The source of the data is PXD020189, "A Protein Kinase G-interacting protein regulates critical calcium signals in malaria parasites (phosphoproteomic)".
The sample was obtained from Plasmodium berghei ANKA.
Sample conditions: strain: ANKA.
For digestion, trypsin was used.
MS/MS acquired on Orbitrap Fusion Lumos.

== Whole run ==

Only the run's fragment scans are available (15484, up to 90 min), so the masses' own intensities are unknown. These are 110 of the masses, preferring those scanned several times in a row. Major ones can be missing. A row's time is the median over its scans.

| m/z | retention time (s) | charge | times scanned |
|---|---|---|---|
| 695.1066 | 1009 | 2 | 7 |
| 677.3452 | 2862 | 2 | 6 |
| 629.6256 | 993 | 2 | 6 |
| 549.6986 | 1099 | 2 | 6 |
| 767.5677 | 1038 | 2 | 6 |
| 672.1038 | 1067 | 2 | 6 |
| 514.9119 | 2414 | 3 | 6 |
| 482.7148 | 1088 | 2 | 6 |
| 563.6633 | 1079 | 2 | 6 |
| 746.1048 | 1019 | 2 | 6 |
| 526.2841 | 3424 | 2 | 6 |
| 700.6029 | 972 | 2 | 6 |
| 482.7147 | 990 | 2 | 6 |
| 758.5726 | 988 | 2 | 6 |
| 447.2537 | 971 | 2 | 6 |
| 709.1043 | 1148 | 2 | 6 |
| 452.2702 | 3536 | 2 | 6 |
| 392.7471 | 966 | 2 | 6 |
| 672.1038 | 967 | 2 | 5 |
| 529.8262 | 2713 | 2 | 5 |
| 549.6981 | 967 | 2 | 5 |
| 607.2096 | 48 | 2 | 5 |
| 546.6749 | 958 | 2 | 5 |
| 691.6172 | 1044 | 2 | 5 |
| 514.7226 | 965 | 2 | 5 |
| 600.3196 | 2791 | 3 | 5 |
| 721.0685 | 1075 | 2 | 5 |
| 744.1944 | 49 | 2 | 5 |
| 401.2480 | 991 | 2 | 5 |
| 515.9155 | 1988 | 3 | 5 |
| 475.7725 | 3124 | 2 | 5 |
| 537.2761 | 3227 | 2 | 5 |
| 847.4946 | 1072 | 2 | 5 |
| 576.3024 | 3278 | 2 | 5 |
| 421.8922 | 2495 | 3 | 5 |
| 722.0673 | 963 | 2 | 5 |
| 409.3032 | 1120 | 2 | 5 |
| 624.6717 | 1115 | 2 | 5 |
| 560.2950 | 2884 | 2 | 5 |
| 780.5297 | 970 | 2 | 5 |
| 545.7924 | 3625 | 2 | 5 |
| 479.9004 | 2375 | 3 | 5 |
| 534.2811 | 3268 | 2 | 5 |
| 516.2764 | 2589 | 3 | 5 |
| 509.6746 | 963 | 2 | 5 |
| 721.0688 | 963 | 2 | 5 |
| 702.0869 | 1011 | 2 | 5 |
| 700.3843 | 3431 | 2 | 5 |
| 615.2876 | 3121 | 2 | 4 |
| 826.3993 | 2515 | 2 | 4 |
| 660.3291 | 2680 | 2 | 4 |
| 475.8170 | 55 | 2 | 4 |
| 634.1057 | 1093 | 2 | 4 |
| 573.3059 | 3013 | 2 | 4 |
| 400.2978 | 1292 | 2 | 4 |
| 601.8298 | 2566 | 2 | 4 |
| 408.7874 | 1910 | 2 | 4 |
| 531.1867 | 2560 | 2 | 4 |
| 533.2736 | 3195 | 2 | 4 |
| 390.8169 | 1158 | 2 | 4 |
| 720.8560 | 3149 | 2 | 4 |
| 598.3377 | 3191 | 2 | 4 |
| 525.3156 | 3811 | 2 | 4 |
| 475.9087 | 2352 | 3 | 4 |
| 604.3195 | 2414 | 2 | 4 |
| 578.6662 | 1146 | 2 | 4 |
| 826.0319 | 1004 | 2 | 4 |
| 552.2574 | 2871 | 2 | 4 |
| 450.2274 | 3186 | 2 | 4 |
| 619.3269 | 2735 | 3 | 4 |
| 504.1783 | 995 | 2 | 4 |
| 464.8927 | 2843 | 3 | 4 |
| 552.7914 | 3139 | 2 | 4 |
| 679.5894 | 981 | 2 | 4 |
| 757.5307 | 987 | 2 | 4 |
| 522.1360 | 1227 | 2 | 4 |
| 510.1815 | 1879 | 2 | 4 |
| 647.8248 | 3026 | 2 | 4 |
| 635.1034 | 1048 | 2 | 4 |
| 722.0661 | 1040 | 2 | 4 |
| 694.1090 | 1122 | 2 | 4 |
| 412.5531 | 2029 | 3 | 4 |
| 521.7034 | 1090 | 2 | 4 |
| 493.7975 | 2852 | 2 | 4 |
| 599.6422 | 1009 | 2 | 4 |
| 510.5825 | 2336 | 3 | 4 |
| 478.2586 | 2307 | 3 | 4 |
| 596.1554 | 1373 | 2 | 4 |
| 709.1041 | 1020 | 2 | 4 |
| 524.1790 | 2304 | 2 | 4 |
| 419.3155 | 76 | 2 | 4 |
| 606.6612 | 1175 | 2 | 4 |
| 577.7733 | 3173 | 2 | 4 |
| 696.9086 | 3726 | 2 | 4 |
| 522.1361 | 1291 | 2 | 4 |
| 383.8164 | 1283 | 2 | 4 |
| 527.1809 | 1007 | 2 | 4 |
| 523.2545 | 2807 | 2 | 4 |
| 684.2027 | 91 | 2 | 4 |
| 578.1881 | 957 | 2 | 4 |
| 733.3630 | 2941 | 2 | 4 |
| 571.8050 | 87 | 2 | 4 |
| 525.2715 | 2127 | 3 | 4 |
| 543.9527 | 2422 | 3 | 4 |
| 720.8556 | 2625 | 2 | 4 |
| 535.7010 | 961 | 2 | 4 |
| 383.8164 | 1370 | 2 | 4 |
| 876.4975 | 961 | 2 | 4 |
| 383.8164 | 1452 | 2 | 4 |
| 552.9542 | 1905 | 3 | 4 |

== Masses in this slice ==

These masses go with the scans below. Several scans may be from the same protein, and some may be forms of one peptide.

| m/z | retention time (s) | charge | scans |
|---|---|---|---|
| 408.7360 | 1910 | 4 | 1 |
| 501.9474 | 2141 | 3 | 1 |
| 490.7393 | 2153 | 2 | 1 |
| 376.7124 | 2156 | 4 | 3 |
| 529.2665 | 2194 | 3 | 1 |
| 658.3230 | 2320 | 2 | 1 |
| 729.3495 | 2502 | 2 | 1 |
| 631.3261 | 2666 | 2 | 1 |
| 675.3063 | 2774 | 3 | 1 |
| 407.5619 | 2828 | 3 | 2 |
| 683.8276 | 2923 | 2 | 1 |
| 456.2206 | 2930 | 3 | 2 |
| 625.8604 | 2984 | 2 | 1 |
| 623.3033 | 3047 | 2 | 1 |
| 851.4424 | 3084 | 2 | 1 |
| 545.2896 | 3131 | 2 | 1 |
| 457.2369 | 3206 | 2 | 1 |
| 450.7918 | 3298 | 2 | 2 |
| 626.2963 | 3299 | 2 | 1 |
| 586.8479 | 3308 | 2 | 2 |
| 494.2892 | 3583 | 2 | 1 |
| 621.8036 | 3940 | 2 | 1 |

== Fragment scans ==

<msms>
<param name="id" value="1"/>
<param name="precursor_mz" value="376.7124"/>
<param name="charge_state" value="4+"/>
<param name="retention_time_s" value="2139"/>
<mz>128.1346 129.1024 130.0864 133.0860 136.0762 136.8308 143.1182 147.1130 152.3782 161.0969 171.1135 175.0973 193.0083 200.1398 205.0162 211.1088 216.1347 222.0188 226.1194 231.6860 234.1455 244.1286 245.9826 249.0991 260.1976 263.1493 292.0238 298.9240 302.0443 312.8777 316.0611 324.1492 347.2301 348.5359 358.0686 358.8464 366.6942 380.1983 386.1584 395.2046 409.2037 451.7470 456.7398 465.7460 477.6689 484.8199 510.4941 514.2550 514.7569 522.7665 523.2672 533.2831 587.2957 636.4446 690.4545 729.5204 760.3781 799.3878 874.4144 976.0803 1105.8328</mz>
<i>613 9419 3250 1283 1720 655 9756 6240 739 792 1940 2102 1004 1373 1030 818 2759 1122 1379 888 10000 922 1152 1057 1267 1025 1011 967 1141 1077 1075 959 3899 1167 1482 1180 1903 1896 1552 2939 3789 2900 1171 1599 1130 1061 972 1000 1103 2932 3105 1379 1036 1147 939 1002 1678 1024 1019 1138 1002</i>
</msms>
First choice: GLDKHEHINILSK
Est. probability: 99%
Other candidates: none in contention
Source protein: Eukaryotic translation initiation factor 3 subunit C (PBANKA_0604800, A0A509AGV6)
Assigned peaks: [(147.1130, "y1"), (234.1455, "y2"), (347.2301, "y3"), (171.1135, "b2"), (409.2037, "b7^2"), (465.7460, "b8^2"), (522.7665, "b9^2"), (129.1024, "y1-H2O"), (130.0864, "y1-NH3"), (216.1347, "y2-H2O"), (533.2831, "b5-H2O"), (799.3878, "b7-H2O"), (456.7398, "b8-H2O^2"), (514.2550, "b9-NH3^2"), (143.1182, "a2"), (244.1286, "internal DK"), (395.2046, "internal KHE"), (514.7569, "b9-NH3^2 isotope"), (523.2672, "b9^2 isotope")]

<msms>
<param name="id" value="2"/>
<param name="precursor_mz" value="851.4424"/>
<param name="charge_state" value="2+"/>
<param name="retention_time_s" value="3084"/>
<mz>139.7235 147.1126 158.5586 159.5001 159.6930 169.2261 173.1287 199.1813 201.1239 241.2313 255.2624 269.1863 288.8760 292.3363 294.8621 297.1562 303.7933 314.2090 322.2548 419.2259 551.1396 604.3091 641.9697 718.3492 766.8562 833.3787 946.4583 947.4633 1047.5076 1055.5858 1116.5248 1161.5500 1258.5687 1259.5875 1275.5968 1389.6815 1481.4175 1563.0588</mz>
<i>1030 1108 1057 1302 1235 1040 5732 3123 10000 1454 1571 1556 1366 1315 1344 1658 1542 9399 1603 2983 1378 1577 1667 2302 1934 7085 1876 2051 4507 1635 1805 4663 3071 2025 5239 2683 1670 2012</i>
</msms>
First choice: SLLLNNTIDNNANTGK
Est. probability: 99%
Other candidates: none in contention
Source protein: Dynein heavy chain, putative (PBANKA_0416100, A0A509AED0)
Assigned peaks: [(147.1126, "y1"), (419.2259, "y4"), (604.3091, "y6"), (718.3492, "y7"), (833.3787, "y8"), (946.4583, "y9"), (1047.5076, "y10"), (1161.5500, "y11"), (1275.5968, "y12"), (201.1239, "b2"), (314.2090, "b3"), (1258.5687, "y12-NH3"), (173.1287, "a2"), (947.4633, "y9 isotope")]

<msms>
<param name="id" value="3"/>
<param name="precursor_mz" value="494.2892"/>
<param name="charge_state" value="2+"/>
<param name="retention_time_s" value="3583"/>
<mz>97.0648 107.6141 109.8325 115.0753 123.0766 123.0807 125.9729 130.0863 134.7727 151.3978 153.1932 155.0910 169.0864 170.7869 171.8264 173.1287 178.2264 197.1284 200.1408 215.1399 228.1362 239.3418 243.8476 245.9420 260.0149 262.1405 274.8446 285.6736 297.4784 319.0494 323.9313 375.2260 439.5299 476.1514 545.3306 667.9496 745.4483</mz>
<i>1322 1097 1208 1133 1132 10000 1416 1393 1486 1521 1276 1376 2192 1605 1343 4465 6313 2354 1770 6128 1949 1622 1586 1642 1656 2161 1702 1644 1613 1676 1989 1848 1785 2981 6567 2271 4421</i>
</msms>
First choice: EISIGILDK
Est. probability: 98%
Other candidates: none in contention
Source protein: Dynein heavy chain, putative (PBANKA_0416100, A0A509AED0)
Assigned peaks: [(262.1405, "y2"), (375.2260, "y3"), (545.3306, "y5"), (745.4483, "y7"), (130.0863, "y1-NH3"), (215.1399, "a2")]

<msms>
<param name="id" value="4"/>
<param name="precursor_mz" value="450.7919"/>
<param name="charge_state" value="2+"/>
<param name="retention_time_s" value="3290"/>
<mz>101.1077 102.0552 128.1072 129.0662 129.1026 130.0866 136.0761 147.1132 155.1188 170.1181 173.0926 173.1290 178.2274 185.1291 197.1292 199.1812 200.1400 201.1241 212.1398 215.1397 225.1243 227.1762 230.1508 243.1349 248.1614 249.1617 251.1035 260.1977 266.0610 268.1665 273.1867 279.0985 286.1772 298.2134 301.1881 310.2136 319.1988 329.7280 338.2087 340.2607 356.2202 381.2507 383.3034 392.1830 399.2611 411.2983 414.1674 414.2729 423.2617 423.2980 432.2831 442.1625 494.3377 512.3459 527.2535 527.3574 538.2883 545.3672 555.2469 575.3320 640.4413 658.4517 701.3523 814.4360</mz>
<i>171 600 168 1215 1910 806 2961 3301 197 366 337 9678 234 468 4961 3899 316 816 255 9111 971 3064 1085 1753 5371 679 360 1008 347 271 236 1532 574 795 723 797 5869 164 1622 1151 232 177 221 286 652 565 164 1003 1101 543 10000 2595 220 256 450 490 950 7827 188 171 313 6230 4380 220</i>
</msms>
First choice: EIIILATK
Est. probability: 99%
Other candidates: none in contention
Source protein: Eukaryotic translation initiation factor 3 subunit C (PBANKA_0604800, A0A509AGV6)
Assigned peaks: [(147.1132, "y1"), (248.1614, "y2"), (319.1988, "y3"), (432.2831, "y4"), (545.3672, "y5"), (273.1867, "y5^2"), (658.4517, "y6"), (329.7280, "y6^2"), (243.1349, "b2"), (356.2202, "b3"), (129.1026, "y1-H2O"), (130.0866, "y1-NH3"), (230.1508, "y2-H2O"), (301.1881, "y3-H2O"), (414.2729, "y4-H2O"), (527.3574, "y5-H2O"), (640.4413, "y6-H2O"), (225.1243, "b2-H2O"), (338.2087, "b3-H2O"), (102.0552, "a1"), (215.1397, "a2"), (173.0926, "internal AT"), (185.1291, "internal LA"), (199.1812, "internal II-CO"), (227.1762, "internal II"), (268.1665, "internal LAT-H2O"), (286.1772, "internal LAT"), (298.2134, "internal ILA"), (340.2607, "internal III"), (399.2611, "internal ILAT"), (411.2983, "internal IILA"), (101.1077, "imm K")]

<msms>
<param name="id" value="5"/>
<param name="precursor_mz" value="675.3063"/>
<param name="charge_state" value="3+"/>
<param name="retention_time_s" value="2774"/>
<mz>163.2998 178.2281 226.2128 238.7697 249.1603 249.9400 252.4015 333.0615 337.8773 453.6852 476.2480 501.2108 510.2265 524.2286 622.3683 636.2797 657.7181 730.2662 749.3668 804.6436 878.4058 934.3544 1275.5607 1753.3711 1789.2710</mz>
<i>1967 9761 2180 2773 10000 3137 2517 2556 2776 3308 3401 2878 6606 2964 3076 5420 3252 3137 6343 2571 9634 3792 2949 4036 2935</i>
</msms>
First choice: IYEAHC(cam)C(cam)LVEIC(cam)SQNK
Est. probability: 90%
Other candidates: none in contention
Source protein: Eukaryotic translation initiation factor 3 subunit C (PBANKA_0604800, A0A509AGV6)
Assigned peaks: [(476.2480, "y4"), (636.2797, "y5"), (749.3668, "y6"), (878.4058, "y7"), (934.3544, "b7"), (524.2286, "b8^2"), (1275.5607, "b10"), (249.1603, "a2"), (501.2108, "internal YEAH")]

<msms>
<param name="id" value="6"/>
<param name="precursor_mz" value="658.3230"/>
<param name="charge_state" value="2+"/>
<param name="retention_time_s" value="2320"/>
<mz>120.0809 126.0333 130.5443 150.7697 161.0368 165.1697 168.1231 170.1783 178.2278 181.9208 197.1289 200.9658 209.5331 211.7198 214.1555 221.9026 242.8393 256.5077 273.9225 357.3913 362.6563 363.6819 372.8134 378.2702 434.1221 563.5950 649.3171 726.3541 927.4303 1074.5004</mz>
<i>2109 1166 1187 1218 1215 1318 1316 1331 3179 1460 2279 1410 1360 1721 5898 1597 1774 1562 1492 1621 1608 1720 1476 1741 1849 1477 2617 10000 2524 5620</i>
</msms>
First choice: QIFNSPPENNR
Est. probability: 90%
Other candidates: none in contention
Source protein: Eukaryotic translation initiation factor 3 subunit C (PBANKA_0604800, A0A509AGV6)
Assigned peaks: [(726.3541, "y6"), (363.6819, "y6^2"), (927.4303, "y8"), (1074.5004, "y9"), (214.1555, "a2"), (649.3171, "prec-H2O^2"), (120.0809, "imm F")]

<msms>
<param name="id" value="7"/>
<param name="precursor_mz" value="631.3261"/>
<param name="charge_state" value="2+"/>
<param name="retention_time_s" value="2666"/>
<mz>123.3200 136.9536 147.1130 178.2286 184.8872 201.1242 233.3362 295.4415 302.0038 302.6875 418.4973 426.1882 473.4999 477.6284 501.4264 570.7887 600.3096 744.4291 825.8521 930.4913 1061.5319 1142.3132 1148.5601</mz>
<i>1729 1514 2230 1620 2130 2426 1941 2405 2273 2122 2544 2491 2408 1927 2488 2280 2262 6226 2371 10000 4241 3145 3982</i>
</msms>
First choice: ISMGEGQEVIAK
Est. probability: 90%
Other candidates: none in contention
Source protein: Dynein heavy chain, putative (PBANKA_0416100, A0A509AED0)
Assigned peaks: [(147.1130, "y1"), (744.4291, "y7"), (930.4913, "y9"), (1061.5319, "y10"), (1148.5601, "y11"), (201.1242, "b2")]

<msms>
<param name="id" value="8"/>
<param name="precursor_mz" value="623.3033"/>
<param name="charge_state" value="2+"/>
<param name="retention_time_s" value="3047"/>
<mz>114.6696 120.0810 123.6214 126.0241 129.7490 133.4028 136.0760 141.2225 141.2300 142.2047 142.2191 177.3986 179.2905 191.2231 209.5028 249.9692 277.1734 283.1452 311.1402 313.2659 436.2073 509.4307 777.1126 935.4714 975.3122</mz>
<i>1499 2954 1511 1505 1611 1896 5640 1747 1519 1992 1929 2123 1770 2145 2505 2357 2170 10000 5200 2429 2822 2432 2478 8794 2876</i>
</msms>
First choice: YFVSDVVDSSK
Est. probability: 60%
Other candidates: none in contention
Source protein: P-loop containing nucleoside triphosphate hydrolase, putative (PBANKA_0404300, A0A509AFP8), if the peptide is right
Assigned peaks: [(436.2073, "y4"), (935.4714, "y9"), (311.1402, "b2"), (283.1452, "a2"), (120.0810, "imm F"), (136.0760, "imm Y")]

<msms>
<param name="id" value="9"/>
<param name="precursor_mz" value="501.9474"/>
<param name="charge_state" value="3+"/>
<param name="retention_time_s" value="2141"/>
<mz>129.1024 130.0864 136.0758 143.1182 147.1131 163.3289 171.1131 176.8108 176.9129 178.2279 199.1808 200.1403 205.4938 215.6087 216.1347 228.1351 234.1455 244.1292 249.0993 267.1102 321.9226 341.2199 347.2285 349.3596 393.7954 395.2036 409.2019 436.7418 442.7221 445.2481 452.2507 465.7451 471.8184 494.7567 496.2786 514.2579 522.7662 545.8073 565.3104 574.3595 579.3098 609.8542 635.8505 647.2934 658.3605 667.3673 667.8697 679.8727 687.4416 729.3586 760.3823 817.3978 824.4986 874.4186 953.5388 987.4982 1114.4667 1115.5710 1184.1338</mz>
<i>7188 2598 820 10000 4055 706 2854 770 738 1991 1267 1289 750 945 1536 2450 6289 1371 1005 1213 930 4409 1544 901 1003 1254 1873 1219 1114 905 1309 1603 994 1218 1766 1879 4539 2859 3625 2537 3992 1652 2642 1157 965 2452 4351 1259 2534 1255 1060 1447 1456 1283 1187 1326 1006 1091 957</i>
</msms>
Same neutral mass as scan 1, at another charge and at about the same time. Recurring here: scan 1's b2, b7^2, b8^2, b9^2, y1, y2 and y3.
First choice: GLDKHEHINILSK
Est. probability: 99%
Other candidates: none in contention
Source protein: Eukaryotic translation initiation factor 3 subunit C (PBANKA_0604800, A0A509AGV6)
Assigned peaks: [(147.1131, "y1"), (234.1455, "y2"), (347.2285, "y3"), (574.3595, "y5"), (687.4416, "y6"), (824.4986, "y7"), (953.5388, "y8"), (545.8073, "y9^2"), (609.8542, "y10^2"), (667.3673, "y11^2"), (445.2481, "y11^3"), (171.1131, "b2"), (817.3978, "b7"), (409.2019, "b7^2"), (465.7451, "b8^2"), (522.7662, "b9^2"), (579.3098, "b10^2"), (635.8505, "b11^2"), (129.1024, "y1-H2O"), (130.0864, "y1-NH3"), (216.1347, "y2-H2O"), (658.3605, "y11-H2O^2"), (514.2579, "b9-NH3^2"), (143.1182, "a2"), (496.2786, "prec-NH3^3"), (200.1403, "internal IN-CO"), (228.1351, "internal IN"), (244.1292, "internal DK"), (249.0993, "internal HE-H2O"), (267.1102, "internal HE"), (341.2199, "internal INI"), (395.2036, "internal KHE")]

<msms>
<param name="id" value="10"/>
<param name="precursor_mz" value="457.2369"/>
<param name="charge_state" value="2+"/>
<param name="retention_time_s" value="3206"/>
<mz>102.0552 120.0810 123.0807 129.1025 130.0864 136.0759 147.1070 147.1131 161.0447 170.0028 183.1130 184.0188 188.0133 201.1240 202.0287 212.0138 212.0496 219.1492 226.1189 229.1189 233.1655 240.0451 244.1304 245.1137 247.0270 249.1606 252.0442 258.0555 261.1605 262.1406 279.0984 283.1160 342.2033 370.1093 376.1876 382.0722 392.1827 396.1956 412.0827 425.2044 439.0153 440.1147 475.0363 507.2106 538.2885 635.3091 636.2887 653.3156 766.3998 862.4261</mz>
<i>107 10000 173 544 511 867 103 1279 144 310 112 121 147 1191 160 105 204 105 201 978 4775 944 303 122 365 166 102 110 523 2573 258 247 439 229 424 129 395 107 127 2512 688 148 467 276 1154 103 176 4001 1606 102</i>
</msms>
First choice: FLDIYDK
Est. probability: 99%
Other candidates: none in contention
Source protein: Eukaryotic translation initiation factor 3 subunit C (PBANKA_0604800, A0A509AGV6)
Assigned peaks: [(147.1131, "y1"), (262.1406, "y2"), (425.2044, "y3"), (538.2885, "y4"), (653.3156, "y5"), (766.3998, "y6"), (261.1605, "b2"), (376.1876, "b3"), (129.1025, "y1-H2O"), (130.0864, "y1-NH3"), (244.1304, "y2-H2O"), (245.1137, "y2-NH3"), (635.3091, "y5-H2O"), (636.2887, "y5-NH3"), (233.1655, "a2"), (201.1240, "internal LD-CO"), (229.1189, "internal LD"), (279.0984, "internal YD"), (342.2033, "internal LDI"), (392.1827, "internal DIY"), (507.2106, "internal DIYD"), (120.0810, "imm F"), (136.0759, "imm Y")]

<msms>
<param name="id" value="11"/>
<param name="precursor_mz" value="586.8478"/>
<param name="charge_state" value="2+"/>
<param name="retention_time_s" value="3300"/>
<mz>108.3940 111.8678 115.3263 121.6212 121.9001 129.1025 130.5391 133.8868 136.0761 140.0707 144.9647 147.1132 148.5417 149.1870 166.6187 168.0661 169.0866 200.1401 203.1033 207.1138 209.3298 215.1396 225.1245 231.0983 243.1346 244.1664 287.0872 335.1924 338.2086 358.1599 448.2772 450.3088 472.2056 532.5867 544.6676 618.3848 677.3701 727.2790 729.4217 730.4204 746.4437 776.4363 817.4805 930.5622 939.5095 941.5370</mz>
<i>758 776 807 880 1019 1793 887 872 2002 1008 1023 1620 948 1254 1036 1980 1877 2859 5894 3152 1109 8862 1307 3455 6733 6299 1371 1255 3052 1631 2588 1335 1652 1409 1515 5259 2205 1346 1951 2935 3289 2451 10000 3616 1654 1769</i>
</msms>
First choice: ELIAQGISTLK
Est. probability: 99%
Other candidates: none in contention
Source protein: Eukaryotic translation initiation factor 3 subunit C (PBANKA_0604800, A0A509AGV6)
Assigned peaks: [(147.1132, "y1"), (448.2772, "y4"), (618.3848, "y6"), (746.4437, "y7"), (817.4805, "y8"), (930.5622, "y9"), (243.1346, "b2"), (129.1025, "y1-H2O"), (729.4217, "y7-NH3"), (225.1245, "b2-H2O"), (338.2086, "b3-H2O"), (215.1396, "a2")]

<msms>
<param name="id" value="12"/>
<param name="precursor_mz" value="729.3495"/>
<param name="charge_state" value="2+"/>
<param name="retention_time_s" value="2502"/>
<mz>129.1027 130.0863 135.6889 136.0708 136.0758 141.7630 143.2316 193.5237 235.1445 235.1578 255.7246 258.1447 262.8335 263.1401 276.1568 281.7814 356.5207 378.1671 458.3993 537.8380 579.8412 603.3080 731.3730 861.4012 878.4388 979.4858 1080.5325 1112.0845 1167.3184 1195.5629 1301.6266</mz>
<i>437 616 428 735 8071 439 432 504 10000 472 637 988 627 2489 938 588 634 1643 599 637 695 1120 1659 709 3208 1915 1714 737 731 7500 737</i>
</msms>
First choice: YVDTTFQNNVEK
Est. probability: 99%
Other candidates: none in contention
Source protein: Eukaryotic translation initiation factor 3 subunit C (PBANKA_0604800, A0A509AGV6)
Assigned peaks: [(276.1568, "y2"), (603.3080, "y5"), (731.3730, "y6"), (878.4388, "y7"), (979.4858, "y8"), (1080.5325, "y9"), (1195.5629, "y10"), (263.1401, "b2"), (378.1671, "b3"), (129.1027, "y1-H2O"), (130.0863, "y1-NH3"), (258.1447, "y2-H2O"), (235.1445, "a2"), (136.0758, "imm Y")]

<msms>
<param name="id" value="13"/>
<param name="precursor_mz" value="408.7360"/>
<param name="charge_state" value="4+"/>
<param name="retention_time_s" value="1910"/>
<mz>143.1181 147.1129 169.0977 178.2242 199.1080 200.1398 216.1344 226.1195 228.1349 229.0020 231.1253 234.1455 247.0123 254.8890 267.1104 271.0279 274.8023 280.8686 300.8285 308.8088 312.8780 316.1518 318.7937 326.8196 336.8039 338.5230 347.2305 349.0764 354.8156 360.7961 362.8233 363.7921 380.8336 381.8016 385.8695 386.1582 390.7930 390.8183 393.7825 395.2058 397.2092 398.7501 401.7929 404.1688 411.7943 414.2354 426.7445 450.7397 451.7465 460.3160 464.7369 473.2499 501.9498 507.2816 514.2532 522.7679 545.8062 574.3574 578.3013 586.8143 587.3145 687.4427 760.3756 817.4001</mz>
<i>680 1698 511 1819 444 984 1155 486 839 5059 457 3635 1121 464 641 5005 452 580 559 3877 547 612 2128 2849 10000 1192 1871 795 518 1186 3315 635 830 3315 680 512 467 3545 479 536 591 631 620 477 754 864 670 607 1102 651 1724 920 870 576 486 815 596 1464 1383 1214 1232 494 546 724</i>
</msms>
Relative to scan 1, this peptide measures about 128.09 Da heavier. The peaks in common include that scan's y1, y2 and y3. Moved by the same mass, divided by the ion's charge: that scan's b7^2 to 473.2499 (b8^2 here), b9^2 to 586.8143 (b10^2 here).
First choice: KGLDKHEHINILSK
Est. probability: 99%
Other candidates: none in contention
Source protein: Eukaryotic translation initiation factor 3 subunit C (PBANKA_0604800, A0A509AGV6)
Assigned peaks: [(147.1129, "y1"), (234.1455, "y2"), (347.2305, "y3"), (460.3160, "y4"), (574.3574, "y5"), (687.4427, "y6"), (545.8062, "y9^2"), (501.9498, "y13^3"), (414.2354, "b4"), (473.2499, "b8^2"), (586.8143, "b10^2"), (216.1344, "y2-H2O"), (169.0977, "b2-NH3"), (397.2092, "b4-NH3"), (199.1080, "b4-NH3^2"), (464.7369, "b8-NH3^2"), (578.3013, "b10-NH3^2"), (386.1582, "internal HEH-H2O"), (395.2058, "internal KHE"), (404.1688, "internal HEH"), (587.3145, "b10^2 isotope")]

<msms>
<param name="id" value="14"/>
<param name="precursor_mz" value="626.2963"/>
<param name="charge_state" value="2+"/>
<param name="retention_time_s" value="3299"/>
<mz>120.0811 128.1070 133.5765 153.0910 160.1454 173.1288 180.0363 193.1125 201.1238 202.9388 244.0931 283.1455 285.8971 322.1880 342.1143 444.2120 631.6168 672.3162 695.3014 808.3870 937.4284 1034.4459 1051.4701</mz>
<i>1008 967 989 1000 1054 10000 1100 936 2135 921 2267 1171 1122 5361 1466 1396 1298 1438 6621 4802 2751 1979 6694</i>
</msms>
First choice: SLNEIEEDFR
Est. probability: 99%
Other candidates: none in contention
Source protein: Dynein heavy chain, putative (PBANKA_0416100, A0A509AED0)
Assigned peaks: [(322.1880, "y2"), (695.3014, "y5"), (808.3870, "y6"), (937.4284, "y7"), (1051.4701, "y8"), (201.1238, "b2"), (444.2120, "b4"), (1034.4459, "y8-NH3"), (173.1288, "a2"), (244.0931, "internal NE"), (120.0811, "imm F")]

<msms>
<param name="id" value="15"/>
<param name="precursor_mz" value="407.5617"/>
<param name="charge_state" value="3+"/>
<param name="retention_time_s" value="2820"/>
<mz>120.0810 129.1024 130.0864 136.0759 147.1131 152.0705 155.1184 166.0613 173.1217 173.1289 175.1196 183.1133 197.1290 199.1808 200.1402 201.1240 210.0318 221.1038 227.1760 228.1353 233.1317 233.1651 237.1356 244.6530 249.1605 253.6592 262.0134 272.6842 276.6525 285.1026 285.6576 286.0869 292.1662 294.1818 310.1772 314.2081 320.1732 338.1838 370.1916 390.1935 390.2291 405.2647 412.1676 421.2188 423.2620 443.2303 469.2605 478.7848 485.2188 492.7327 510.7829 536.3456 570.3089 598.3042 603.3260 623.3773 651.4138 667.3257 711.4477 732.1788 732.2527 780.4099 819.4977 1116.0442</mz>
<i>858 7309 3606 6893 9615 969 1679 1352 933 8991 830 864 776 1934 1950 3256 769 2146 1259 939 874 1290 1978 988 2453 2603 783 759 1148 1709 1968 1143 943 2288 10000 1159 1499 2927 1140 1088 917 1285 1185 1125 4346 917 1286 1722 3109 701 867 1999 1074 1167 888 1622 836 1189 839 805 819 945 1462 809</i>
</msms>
First choice: TVHM(ox)ISLLYK
Est. probability: 99%
Other candidates: none in contention
Source protein: Eukaryotic translation initiation factor 3 subunit C (PBANKA_0604800, A0A509AGV6)
Assigned peaks: [(147.1131, "y1"), (310.1772, "y2"), (423.2620, "y3"), (536.3456, "y4"), (623.3773, "y5"), (510.7829, "y8^2"), (201.1240, "b2"), (338.1838, "b3"), (485.2188, "b4"), (598.3042, "b5"), (129.1024, "y1-H2O"), (130.0864, "y1-NH3"), (292.1662, "y2-H2O"), (819.4977, "y7-CH4SO"), (478.7848, "y8-CH4SO^2"), (183.1133, "b2-H2O"), (320.1732, "b3-H2O"), (421.2188, "b4-CH4SO"), (667.3257, "b6-H2O"), (780.4099, "b7-H2O"), (173.1289, "a2"), (570.3089, "a5"), (199.1808, "internal LL-CO"), (227.1760, "internal LL"), (237.1356, "internal VH"), (285.1026, "internal HM(ox)"), (314.2081, "internal ISL"), (136.0759, "imm Y")]

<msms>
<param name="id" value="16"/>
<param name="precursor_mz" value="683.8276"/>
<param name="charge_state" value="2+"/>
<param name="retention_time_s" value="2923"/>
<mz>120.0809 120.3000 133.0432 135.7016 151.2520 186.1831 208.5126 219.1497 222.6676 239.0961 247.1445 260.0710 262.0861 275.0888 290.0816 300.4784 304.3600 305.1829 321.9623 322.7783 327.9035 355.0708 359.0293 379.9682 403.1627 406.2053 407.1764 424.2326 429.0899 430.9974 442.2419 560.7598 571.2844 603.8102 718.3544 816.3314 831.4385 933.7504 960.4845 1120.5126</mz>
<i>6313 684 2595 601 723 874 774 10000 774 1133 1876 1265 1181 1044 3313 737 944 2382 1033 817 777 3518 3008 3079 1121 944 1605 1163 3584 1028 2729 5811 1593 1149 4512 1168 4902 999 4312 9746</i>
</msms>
First choice: FVC(cam)EIFEHGTK
Est. probability: 99%
Other candidates: none in contention
Source protein: Eukaryotic translation initiation factor 3 subunit C (PBANKA_0604800, A0A509AGV6)
Assigned peaks: [(305.1829, "y3"), (442.2419, "y4"), (571.2844, "y5"), (718.3544, "y6"), (831.4385, "y7"), (960.4845, "y8"), (1120.5126, "y9"), (560.7598, "y9^2"), (247.1445, "b2"), (407.1764, "b3"), (424.2326, "y4-H2O"), (219.1497, "a2"), (262.0861, "internal C(cam)E-CO"), (290.0816, "internal C(cam)E"), (403.1627, "internal C(cam)EI"), (120.0809, "imm F"), (133.0432, "imm C(cam)")]

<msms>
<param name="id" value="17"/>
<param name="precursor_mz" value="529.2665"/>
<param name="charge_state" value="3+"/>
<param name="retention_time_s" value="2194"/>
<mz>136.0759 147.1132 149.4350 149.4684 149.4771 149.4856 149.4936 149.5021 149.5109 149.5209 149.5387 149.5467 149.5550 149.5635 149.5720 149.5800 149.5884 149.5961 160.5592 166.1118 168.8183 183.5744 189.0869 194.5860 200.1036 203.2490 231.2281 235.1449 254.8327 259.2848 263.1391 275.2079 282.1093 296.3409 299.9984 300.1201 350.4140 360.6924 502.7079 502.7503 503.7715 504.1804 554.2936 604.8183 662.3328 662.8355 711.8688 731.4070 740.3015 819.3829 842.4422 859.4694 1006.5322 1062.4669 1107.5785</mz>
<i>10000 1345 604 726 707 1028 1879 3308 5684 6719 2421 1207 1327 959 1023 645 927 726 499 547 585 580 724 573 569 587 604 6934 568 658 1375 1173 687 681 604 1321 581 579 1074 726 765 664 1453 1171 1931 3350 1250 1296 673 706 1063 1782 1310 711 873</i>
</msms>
Against scan 12, the neutral mass is about 128.09 Da heavier. The peaks in common include scan 12's b2. Shifted by that mass: that scan's y5 to 731.4070 (y6 here), y6 to 859.4694 (y7 here), y7 to 1006.5322 (y8 here), y8 to 1107.5785 (y9 here).
First choice: YVDTTFQNNVEKK
Est. probability: 99%
Other candidates: none in contention
Source protein: Eukaryotic translation initiation factor 3 subunit C (PBANKA_0604800, A0A509AGV6)
Assigned peaks: [(147.1132, "y1"), (275.2079, "y2"), (731.4070, "y6"), (859.4694, "y7"), (1006.5322, "y8"), (503.7715, "y8^2"), (1107.5785, "y9"), (554.2936, "y9^2"), (604.8183, "y10^2"), (662.3328, "y11^2"), (711.8688, "y12^2"), (263.1391, "b2"), (842.4422, "y7-NH3"), (235.1449, "a2"), (136.0759, "imm Y")]

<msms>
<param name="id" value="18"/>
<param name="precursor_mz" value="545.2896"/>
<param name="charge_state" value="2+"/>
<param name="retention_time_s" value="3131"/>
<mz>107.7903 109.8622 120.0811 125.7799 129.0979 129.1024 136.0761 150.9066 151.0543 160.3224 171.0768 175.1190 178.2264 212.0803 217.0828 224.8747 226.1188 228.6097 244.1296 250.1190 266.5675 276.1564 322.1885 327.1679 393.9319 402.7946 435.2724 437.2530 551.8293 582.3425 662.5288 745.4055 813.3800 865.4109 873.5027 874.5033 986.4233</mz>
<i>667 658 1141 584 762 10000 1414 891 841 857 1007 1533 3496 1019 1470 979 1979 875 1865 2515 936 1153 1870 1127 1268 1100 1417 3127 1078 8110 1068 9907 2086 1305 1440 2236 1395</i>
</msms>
First choice: TDKYFIFR
Est. probability: 99%
Other candidates: none in contention
Source protein: Dynein heavy chain, putative (PBANKA_0416100, A0A509AED0)
Assigned peaks: [(175.1190, "y1"), (322.1885, "y2"), (435.2724, "y3"), (582.3425, "y4"), (745.4055, "y5"), (873.5027, "y6"), (437.2530, "y6^2"), (217.0828, "b2"), (327.1679, "b3-H2O"), (244.1296, "internal DK"), (120.0811, "imm F"), (136.0761, "imm Y")]

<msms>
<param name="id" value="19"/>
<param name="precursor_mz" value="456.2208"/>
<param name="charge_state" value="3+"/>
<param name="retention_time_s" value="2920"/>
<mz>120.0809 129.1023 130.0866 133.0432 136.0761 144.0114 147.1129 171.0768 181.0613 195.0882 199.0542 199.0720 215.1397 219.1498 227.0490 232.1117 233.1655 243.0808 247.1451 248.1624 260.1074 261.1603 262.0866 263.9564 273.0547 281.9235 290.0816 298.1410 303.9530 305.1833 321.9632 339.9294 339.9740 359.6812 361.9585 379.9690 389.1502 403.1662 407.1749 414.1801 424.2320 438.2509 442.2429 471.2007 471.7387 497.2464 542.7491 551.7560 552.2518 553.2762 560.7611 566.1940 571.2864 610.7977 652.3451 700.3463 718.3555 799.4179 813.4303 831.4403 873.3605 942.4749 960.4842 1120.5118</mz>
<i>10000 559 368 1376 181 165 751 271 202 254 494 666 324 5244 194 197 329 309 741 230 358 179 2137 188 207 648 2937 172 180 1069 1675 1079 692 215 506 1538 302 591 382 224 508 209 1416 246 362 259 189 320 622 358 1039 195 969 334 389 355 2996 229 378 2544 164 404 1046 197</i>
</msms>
The same neutral mass as scan 16, in a different charge state and at about the same time. Recurring here: scan 16's y3, y4, y5, y6, y7, y8, y9 and y9^2.
First choice: FVC(cam)EIFEHGTK
Est. probability: 99%
Other candidates: none in contention
Source protein: Eukaryotic translation initiation factor 3 subunit C (PBANKA_0604800, A0A509AGV6)
Assigned peaks: [(147.1129, "y1"), (248.1624, "y2"), (305.1833, "y3"), (442.2429, "y4"), (571.2864, "y5"), (718.3555, "y6"), (359.6812, "y6^2"), (831.4403, "y7"), (960.4842, "y8"), (1120.5118, "y9"), (560.7611, "y9^2"), (247.1451, "b2"), (407.1749, "b3"), (129.1023, "y1-H2O"), (130.0866, "y1-NH3"), (424.2320, "y4-H2O"), (553.2762, "y5-H2O"), (700.3463, "y6-H2O"), (813.4303, "y7-H2O"), (942.4749, "y8-H2O"), (471.7387, "y8-H2O^2"), (551.7560, "y9-H2O^2"), (552.2518, "y9-NH3^2"), (219.1498, "a2"), (195.0882, "internal HG"), (232.1117, "internal VC(cam)-CO"), (233.1655, "internal IF-CO"), (260.1074, "internal VC(cam)"), (261.1603, "internal IF"), (262.0866, "internal C(cam)E-CO"), (290.0816, "internal C(cam)E"), (389.1502, "internal VC(cam)E"), (403.1662, "internal C(cam)EI"), (414.1801, "internal FEH"), (471.2007, "internal FEHG"), (120.0809, "imm F"), (133.0432, "imm C(cam)")]

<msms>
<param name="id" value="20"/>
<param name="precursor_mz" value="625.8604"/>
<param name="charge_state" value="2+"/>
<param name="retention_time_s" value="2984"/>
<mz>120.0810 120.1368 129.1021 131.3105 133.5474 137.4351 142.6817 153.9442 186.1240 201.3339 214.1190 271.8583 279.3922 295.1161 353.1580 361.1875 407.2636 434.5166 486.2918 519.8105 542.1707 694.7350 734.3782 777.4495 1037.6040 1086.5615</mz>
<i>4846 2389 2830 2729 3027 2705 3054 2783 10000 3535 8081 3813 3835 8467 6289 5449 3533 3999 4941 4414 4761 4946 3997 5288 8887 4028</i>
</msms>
First choice: NVFIYKPEIK
Est. probability: 90%
Other candidates: none in contention
Source protein: P-loop containing nucleoside triphosphate hydrolase, putative (PBANKA_0404300, A0A509AFP8)
Assigned peaks: [(486.2918, "y4"), (777.4495, "y6"), (1037.6040, "y8"), (214.1190, "b2"), (361.1875, "b3"), (129.1021, "y1-H2O"), (186.1240, "a2"), (120.0810, "imm F")]

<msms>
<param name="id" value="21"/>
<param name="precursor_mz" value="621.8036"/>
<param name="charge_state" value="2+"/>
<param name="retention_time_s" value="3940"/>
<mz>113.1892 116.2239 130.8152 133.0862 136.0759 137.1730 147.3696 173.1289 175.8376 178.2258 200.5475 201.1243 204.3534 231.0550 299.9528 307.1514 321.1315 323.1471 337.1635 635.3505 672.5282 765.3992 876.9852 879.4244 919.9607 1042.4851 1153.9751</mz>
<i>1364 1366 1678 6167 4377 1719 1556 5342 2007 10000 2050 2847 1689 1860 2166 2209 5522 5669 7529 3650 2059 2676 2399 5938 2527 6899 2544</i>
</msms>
First choice: SLYDEFLEAR
Est. probability: 90%
Other candidates: none in contention
Source protein: Eukaryotic translation initiation factor 3 subunit C (PBANKA_0604800, A0A509AGV6)
Assigned peaks: [(635.3505, "y5"), (879.4244, "y7"), (1042.4851, "y8"), (201.1243, "b2"), (173.1289, "a2"), (136.0759, "imm Y")]

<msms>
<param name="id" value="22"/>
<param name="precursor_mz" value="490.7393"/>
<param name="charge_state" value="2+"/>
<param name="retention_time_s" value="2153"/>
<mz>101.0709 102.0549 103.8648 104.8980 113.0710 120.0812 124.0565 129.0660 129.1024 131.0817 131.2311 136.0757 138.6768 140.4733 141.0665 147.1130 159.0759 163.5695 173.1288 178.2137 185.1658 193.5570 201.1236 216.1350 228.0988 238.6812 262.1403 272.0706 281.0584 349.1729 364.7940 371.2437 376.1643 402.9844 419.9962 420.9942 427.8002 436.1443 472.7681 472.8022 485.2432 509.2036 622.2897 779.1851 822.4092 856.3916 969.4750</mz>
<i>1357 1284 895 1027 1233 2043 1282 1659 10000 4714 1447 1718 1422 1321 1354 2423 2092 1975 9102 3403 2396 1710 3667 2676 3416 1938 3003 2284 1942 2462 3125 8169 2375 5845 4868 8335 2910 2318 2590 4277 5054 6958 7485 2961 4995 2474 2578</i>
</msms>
First choice: GTSLLC(cam)SKD
Est. probability: 99%
Other candidates: none in contention
Source protein: Dynein heavy chain, putative (PBANKA_0416100, A0A509AED0)
Assigned peaks: [(262.1403, "y2"), (349.1729, "y3"), (509.2036, "y4"), (622.2897, "y5"), (822.4092, "y7"), (159.0759, "b2"), (141.0665, "b2-H2O"), (228.0988, "b3-H2O"), (131.0817, "a2"), (376.1643, "internal C(cam)SK")]

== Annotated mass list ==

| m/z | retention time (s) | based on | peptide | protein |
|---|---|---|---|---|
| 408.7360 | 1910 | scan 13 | KGLDKHEHINILSK | Eukaryotic translation initiation factor 3 subunit C (A0A509AGV6) |
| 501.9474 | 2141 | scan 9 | GLDKHEHINILSK | Eukaryotic translation initiation factor 3 subunit C (A0A509AGV6) |
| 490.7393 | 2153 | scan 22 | GTSLLC(cam)SKD | Dynein heavy chain, putative (A0A509AED0) |
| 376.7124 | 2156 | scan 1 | GLDKHEHINILSK | Eukaryotic translation initiation factor 3 subunit C (A0A509AGV6) |
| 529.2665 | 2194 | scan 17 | YVDTTFQNNVEKK | Eukaryotic translation initiation factor 3 subunit C (A0A509AGV6) |
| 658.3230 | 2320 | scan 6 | QIFNSPPENNR | Eukaryotic translation initiation factor 3 subunit C (A0A509AGV6) |
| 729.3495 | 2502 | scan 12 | YVDTTFQNNVEK | Eukaryotic translation initiation factor 3 subunit C (A0A509AGV6) |
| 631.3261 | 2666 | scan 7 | ISMGEGQEVIAK | Dynein heavy chain, putative (A0A509AED0) |
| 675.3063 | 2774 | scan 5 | IYEAHC(cam)C(cam)LVEIC(cam)SQNK | Eukaryotic translation initiation factor 3 subunit C (A0A509AGV6) |
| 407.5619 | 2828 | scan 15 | TVHM(ox)ISLLYK | Eukaryotic translation initiation factor 3 subunit C (A0A509AGV6) |
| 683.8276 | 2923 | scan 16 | FVC(cam)EIFEHGTK | Eukaryotic translation initiation factor 3 subunit C (A0A509AGV6) |
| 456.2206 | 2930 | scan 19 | FVC(cam)EIFEHGTK | Eukaryotic translation initiation factor 3 subunit C (A0A509AGV6) |
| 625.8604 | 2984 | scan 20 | NVFIYKPEIK | P-loop containing nucleoside triphosphate hydrolase, putative (A0A509AFP8) |
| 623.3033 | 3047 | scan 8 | YFVSDVVDSSK (uncertain) | P-loop containing nucleoside triphosphate hydrolase, putative (A0A509AFP8), if the peptide is right |
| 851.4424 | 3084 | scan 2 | SLLLNNTIDNNANTGK | Dynein heavy chain, putative (A0A509AED0) |
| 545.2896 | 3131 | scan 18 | TDKYFIFR | Dynein heavy chain, putative (A0A509AED0) |
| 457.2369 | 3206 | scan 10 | FLDIYDK | Eukaryotic translation initiation factor 3 subunit C (A0A509AGV6) |
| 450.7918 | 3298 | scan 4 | EIIILATK | Eukaryotic translation initiation factor 3 subunit C (A0A509AGV6) |
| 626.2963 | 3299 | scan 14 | SLNEIEEDFR | Dynein heavy chain, putative (A0A509AED0) |
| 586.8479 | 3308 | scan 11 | ELIAQGISTLK | Eukaryotic translation initiation factor 3 subunit C (A0A509AGV6) |
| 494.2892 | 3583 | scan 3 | EISIGILDK | Dynein heavy chain, putative (A0A509AED0) |
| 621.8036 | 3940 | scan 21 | SLYDEFLEAR | Eukaryotic translation initiation factor 3 subunit C (A0A509AGV6) |

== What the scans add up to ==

- Scans 1, 4, 5, 6, 9, 10, 11, 12, 13, 15, 16, 17, 19 and 21: 12 peptides of Eukaryotic translation initiation factor 3 subunit C (PBANKA_0604800, A0A509AGV6). These scans cover residues 117-129, 312-325, 448-457, 546-556, 571-580, 620-635, 638-648 and 711-736 of its 925 residues.
- Scans 2, 3, 7, 14, 18 and 22: 6 peptides of Dynein heavy chain, putative (PBANKA_0416100, A0A509AED0). These scans cover residues 5145-5156, 5190-5199, 5447-5455, 5520-5535, 5803-5810 and 5826-5834 of its 5834 residues.